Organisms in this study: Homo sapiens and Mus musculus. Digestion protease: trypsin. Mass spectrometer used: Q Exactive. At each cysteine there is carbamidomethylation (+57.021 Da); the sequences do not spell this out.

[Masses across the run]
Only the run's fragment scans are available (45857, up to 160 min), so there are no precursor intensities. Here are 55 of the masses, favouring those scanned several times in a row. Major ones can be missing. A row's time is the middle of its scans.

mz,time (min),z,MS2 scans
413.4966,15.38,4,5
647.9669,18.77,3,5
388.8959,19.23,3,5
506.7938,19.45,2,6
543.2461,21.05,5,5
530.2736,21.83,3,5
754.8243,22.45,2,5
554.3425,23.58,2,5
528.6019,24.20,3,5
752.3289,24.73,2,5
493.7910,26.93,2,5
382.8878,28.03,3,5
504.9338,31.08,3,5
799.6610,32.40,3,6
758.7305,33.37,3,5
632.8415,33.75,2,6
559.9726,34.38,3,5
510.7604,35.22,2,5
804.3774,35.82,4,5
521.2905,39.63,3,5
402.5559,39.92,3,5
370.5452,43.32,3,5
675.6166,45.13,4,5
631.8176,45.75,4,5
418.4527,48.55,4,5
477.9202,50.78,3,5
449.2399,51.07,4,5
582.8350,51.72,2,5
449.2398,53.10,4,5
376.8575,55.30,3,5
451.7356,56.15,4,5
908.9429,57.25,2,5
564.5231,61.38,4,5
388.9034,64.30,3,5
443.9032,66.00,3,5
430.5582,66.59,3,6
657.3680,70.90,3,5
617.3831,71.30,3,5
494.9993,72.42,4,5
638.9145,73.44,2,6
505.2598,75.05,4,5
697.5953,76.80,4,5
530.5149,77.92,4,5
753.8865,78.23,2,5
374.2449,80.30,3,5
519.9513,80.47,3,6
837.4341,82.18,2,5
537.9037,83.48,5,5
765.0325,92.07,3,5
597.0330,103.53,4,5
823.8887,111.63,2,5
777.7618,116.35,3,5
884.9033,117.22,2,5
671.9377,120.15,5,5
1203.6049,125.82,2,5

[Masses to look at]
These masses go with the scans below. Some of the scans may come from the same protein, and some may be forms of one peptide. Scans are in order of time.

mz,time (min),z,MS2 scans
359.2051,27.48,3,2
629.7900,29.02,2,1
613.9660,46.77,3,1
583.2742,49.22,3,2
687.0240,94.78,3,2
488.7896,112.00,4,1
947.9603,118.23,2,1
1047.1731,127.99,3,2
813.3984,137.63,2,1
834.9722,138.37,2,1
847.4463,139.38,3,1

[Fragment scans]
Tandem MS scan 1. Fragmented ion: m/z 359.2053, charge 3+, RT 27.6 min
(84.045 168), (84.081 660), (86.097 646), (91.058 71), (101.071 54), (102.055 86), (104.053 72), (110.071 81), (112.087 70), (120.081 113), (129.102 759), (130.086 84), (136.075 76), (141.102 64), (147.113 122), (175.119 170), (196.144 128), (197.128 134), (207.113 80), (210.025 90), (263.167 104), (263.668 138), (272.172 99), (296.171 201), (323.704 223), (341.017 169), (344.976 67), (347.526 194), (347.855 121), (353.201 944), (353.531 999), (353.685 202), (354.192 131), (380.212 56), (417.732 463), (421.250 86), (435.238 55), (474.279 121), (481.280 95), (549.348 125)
Matches:
#1 QLKDRYPR	99%
From: GTP-binding protein 10 (GTPBP10, A4D1E9)
Interpreted peaks: 175.119 y1 | 272.172 y2 | 435.238 y3 | 296.171 y4²⁺ | 353.685 y5²⁺ | 417.732 y6²⁺ | 474.279 y7²⁺ | 101.071 a1 | 353.201 precursor-H2O³⁺ | 353.531 precursor-NH3³⁺ | 84.045 imm. Q-NH3 | 84.081 imm. K-NH3 | 86.097 imm. L/I | 112.087 imm. R-NH3 | 136.075 imm. Y

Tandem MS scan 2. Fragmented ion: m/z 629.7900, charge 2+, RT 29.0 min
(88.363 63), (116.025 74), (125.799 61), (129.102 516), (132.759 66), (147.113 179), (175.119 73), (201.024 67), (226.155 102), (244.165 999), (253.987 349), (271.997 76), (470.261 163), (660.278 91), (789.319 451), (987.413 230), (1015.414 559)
Matches:
#1 RDEQMEPEPK	90%
From: Pentatricopeptide repeat-containing protein 1, mitochondrial (PTCD1, O75127)
Interpreted peaks: 147.113 y1 | 244.165 y2 | 470.261 y4 | 660.278 b5 | 789.319 b6 | 1015.414 b8 | 129.102 y1-H2O | 226.155 y2-H2O | 987.413 a8

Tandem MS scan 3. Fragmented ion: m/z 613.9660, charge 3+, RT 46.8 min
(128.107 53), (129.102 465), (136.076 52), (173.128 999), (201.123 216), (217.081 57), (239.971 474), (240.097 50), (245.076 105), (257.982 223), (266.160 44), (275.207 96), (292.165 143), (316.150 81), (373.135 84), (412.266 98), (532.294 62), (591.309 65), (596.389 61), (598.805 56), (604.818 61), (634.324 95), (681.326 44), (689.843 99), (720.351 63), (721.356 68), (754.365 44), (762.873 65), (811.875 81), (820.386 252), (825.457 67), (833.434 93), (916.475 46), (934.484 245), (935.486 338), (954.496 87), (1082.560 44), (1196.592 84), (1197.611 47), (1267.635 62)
Matches:
#1 SLDEQANQENDALHKK	99%
From: GTP-binding protein 10 (GTPBP10, A4D1E9)
Interpreted peaks: 275.207 y2 | 412.266 y3 | 596.389 y5 | 825.457 y7 | 954.496 y8 | 1082.560 y9 | 1196.592 y10 | 598.805 y10²⁺ | 1267.635 y11 | 634.324 y11²⁺ | 762.873 y13²⁺ | 820.386 y14²⁺ | 201.123 b2 | 316.150 b3 | 129.102 y1-H2O | 689.843 y12-NH3²⁺ | 754.365 y13-NH3²⁺ | 811.875 y14-NH3²⁺ | 173.128 a2 | 217.081 int(DE-CO) | 245.076 int(DE) | 266.160 int(HK) | 373.135 int(DEQ)

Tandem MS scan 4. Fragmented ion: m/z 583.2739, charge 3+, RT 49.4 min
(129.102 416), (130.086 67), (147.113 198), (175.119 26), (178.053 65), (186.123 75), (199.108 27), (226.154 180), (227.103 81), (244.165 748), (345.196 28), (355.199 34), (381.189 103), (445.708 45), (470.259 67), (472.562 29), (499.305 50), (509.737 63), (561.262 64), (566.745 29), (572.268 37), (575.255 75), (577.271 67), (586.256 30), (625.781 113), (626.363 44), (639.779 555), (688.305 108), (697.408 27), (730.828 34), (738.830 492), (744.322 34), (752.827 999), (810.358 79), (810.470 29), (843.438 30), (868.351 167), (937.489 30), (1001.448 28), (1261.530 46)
Relative to scan 2, the neutral mass is about 489.23 Da heavier. Recurring here: scan 2's y1, y2 and y4.
Matches:
#1 FGERRDEQMEPEPK	99%
From: Pentatricopeptide repeat-containing protein 1, mitochondrial (PTCD1, O75127)
Interpreted peaks: 147.113 y1 | 244.165 y2 | 470.259 y4 | 381.189 b6²⁺ | 445.708 b7²⁺ | 509.737 b8²⁺ | 575.255 b9²⁺ | 639.779 b10²⁺ | 688.305 b11²⁺ | 752.827 b12²⁺ | 129.102 y1-H2O | 130.086 y1-NH3 | 226.154 y2-H2O | 355.199 y3-H2O | 1001.448 b8-NH3 | 566.745 b9-NH3²⁺ | 1261.530 b10-NH3 | 577.271 precursor-H2O³⁺ | 199.108 int(EP-CO) | 227.103 int(EP)

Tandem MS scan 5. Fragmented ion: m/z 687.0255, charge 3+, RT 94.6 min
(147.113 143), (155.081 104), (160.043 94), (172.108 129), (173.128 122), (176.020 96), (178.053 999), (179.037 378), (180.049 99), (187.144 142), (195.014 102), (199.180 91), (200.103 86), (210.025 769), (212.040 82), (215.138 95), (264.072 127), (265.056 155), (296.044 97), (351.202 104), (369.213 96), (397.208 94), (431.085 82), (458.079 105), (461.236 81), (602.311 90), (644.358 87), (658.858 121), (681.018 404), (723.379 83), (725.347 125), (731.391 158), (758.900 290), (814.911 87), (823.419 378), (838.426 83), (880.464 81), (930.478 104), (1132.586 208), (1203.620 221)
Matches:
#1 QATLEAEIAGESKSPAESIK	99%
From: Valine--tRNA ligase, mitochondrial (VARS2, Q5ST30)
Interpreted peaks: 147.113 y1 | 644.358 y6 | 731.391 y7 | 1132.586 y11 | 1203.620 y12 | 602.311 y12²⁺ | 658.858 y13²⁺ | 723.379 y14²⁺ | 758.900 y15²⁺ | 823.419 y16²⁺ | 930.478 y18²⁺ | 200.103 b2 | 814.911 y16-NH3²⁺ | 397.208 b4-NH3 | 725.347 b7-H2O | 838.426 b8-H2O | 172.108 a2 | 681.018 precursor-H2O³⁺ | 187.144 int(TL-CO) | 215.138 int(TL)

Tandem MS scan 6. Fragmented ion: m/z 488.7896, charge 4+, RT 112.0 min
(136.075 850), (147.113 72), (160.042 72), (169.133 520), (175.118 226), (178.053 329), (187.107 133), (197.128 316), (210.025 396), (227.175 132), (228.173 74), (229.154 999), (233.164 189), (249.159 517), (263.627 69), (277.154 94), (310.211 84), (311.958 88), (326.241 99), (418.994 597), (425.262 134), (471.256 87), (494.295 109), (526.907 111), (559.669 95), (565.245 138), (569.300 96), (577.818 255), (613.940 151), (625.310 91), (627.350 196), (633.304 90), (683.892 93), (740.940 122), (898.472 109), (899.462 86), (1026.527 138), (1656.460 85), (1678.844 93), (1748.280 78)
Matches:
#1 LYPVLLVKQDGSTIHIR	99%
From: Large ribosomal subunit protein mL55 (MRPL55, Q7Z7F7)
Interpreted peaks: 175.118 y1 | 425.262 y3 | 898.472 y8 | 1026.527 y9 | 577.818 y10²⁺ | 627.350 y11²⁺ | 683.892 y12²⁺ | 277.154 b2 | 569.300 y10-NH3²⁺ | 249.159 a2 | 310.211 int(PVL) | 326.241 int(VLL) | 471.256 int(VKQD) | 136.075 imm. Y

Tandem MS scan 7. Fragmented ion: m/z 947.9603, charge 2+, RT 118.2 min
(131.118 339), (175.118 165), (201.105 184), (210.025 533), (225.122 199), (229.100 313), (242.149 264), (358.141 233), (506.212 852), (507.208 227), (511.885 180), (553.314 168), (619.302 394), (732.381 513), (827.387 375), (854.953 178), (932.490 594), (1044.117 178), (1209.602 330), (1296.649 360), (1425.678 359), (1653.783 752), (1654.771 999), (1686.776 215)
Matches:
#1 LQPMESNYTVLIGGCGR	99%
From: Pentatricopeptide repeat-containing protein 1, mitochondrial (PTCD1, O75127)
Interpreted peaks: 175.118 y1 | 506.212 y5 | 619.302 y6 | 732.381 y7 | 932.490 y9 | 1209.602 y11 | 1296.649 y12 | 1425.678 y13 | 1653.783 y15 | 827.387 y15²⁺ | 242.149 b2 | 225.122 b2-NH3 | 201.105 int(PM-CO) | 229.100 int(PM) | 358.141 int(PME)

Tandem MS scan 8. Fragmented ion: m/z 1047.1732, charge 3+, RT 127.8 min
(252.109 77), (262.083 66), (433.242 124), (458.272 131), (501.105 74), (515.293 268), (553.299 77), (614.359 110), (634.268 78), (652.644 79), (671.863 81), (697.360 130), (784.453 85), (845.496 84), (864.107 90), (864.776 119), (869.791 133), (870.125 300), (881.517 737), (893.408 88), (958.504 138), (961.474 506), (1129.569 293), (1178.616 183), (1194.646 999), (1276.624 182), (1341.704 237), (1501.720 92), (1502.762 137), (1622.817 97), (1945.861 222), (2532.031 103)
Matches:
#1 RINPSETYPAFCTTCFPSEPGLVGPSVR	90%
From: Methionine--tRNA ligase, mitochondrial (MARS2, Q96GW9)
Interpreted peaks: 458.272 y4 | 515.293 y5 | 614.359 y6 | 784.453 y8 | 881.517 y9 | 1194.646 y12 | 1341.704 y13 | 1501.720 y14 | 697.360 b6 | 961.474 b8 | 1129.569 b10 | 1276.624 b11 | 1945.861 b16 | 262.083 int(CT)

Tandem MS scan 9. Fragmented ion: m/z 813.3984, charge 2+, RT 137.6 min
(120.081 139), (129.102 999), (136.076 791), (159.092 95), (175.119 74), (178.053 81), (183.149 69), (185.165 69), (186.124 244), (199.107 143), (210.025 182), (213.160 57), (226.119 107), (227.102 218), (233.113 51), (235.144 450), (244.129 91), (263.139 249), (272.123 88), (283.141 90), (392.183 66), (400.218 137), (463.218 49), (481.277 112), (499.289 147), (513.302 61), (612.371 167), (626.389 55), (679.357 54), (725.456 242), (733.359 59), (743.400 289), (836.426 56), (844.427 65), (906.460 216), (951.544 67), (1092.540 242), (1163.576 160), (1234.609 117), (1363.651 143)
Matches:
#1 YVEAAWYPWWVR	99%
From: Valine--tRNA ligase, mitochondrial (VARS2, Q5ST30)
Interpreted peaks: 175.119 y1 | 743.400 y5 | 906.460 y6 | 1092.540 y7 | 1163.576 y8 | 1234.609 y9 | 1363.651 y10 | 263.139 b2 | 392.183 b3 | 463.218 b4 | 235.144 a2 | 272.123 int(EAA) | 136.076 imm. Y | 159.092 imm. W

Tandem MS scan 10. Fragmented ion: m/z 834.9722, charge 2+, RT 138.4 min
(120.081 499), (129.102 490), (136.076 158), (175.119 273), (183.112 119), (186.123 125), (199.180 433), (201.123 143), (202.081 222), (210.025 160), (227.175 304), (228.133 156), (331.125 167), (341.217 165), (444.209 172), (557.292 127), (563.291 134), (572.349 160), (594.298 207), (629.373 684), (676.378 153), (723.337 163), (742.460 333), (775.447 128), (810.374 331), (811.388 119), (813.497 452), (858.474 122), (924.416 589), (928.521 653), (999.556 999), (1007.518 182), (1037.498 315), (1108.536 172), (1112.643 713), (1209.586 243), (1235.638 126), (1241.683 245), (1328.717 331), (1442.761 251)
Matches:
#1 LLNSELADALGGLLNR	90%
From: Methionine--tRNA ligase, mitochondrial (MARS2, Q96GW9)
Interpreted peaks: 175.119 y1 | 572.349 y5 | 629.373 y6 | 742.460 y7 | 813.497 y8 | 928.521 y9 | 999.556 y10 | 1112.643 y11 | 1241.683 y12 | 1328.717 y13 | 1442.761 y14 | 227.175 b2 | 341.217 b3 | 557.292 b5 | 199.180 a2 | 202.081 int(NS) | 228.133 int(LN) | 331.125 int(NSE) | 444.209 int(LNSE)

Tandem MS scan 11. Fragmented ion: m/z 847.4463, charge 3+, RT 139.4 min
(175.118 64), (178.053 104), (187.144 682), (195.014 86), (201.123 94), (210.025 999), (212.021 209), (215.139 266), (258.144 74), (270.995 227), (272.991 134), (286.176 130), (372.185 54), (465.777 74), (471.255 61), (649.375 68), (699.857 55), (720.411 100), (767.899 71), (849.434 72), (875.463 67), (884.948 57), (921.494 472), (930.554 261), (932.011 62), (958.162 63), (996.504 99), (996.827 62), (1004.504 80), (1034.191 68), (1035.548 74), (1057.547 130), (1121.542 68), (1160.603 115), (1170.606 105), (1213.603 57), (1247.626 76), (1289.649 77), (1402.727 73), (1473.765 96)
Matches:
#1 SLGNVLDPRDIISGVEMQVLQEK	90%
From: Valine--tRNA ligase, mitochondrial (VARS2, Q5ST30)
Interpreted peaks: 875.463 y7 | 1004.504 y8 | 1160.603 y10 | 1247.626 y11 | 921.494 y16²⁺ | 1035.548 y18²⁺ | 1170.606 y21²⁺ | 201.123 b2 | 258.144 b3 | 372.185 b4 | 471.255 b5

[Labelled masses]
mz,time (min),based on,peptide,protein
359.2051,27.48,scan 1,QLKDRYPR,GTPBP10
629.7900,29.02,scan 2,RDEQMEPEPK,PTCD1
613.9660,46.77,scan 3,SLDEQANQENDALHKK,GTPBP10
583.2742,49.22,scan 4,FGERRDEQMEPEPK,PTCD1
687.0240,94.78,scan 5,QATLEAEIAGESKSPAESIK,VARS2
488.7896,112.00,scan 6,LYPVLLVKQDGSTIHIR,MRPL55
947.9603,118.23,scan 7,LQPMESNYTVLIGGCGR,PTCD1
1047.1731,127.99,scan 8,RINPSETYPAFCTTCFPSEPGLVGPSVR,MARS2
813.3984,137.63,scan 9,YVEAAWYPWWVR,VARS2
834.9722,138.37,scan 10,LLNSELADALGGLLNR,MARS2
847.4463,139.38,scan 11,SLGNVLDPRDIISGVEMQVLQEK,VARS2

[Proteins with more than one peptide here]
- Scans 1 and 3: 2 peptides of GTP-binding protein 10 (GTPBP10, A4D1E9). These scans cover residues 57-64 and 342-357 of its 387 residues.
- Scans 2, 4 and 7: 3 peptides of Pentatricopeptide repeat-containing protein 1, mitochondrial (PTCD1, O75127). These scans cover residues 114-127 and 169-185 of its 700 residues.
- Scans 5, 9 and 11: 3 peptides of Valine--tRNA ligase, mitochondrial (VARS2, Q5ST30). These scans cover residues 55-74, 108-119 and 662-684 of its 1063 residues.
- Scans 8 and 10: 2 peptides of Methionine--tRNA ligase, mitochondrial (MARS2, Q96GW9). These scans cover residues 394-409 and 414-441 of its 593 residues.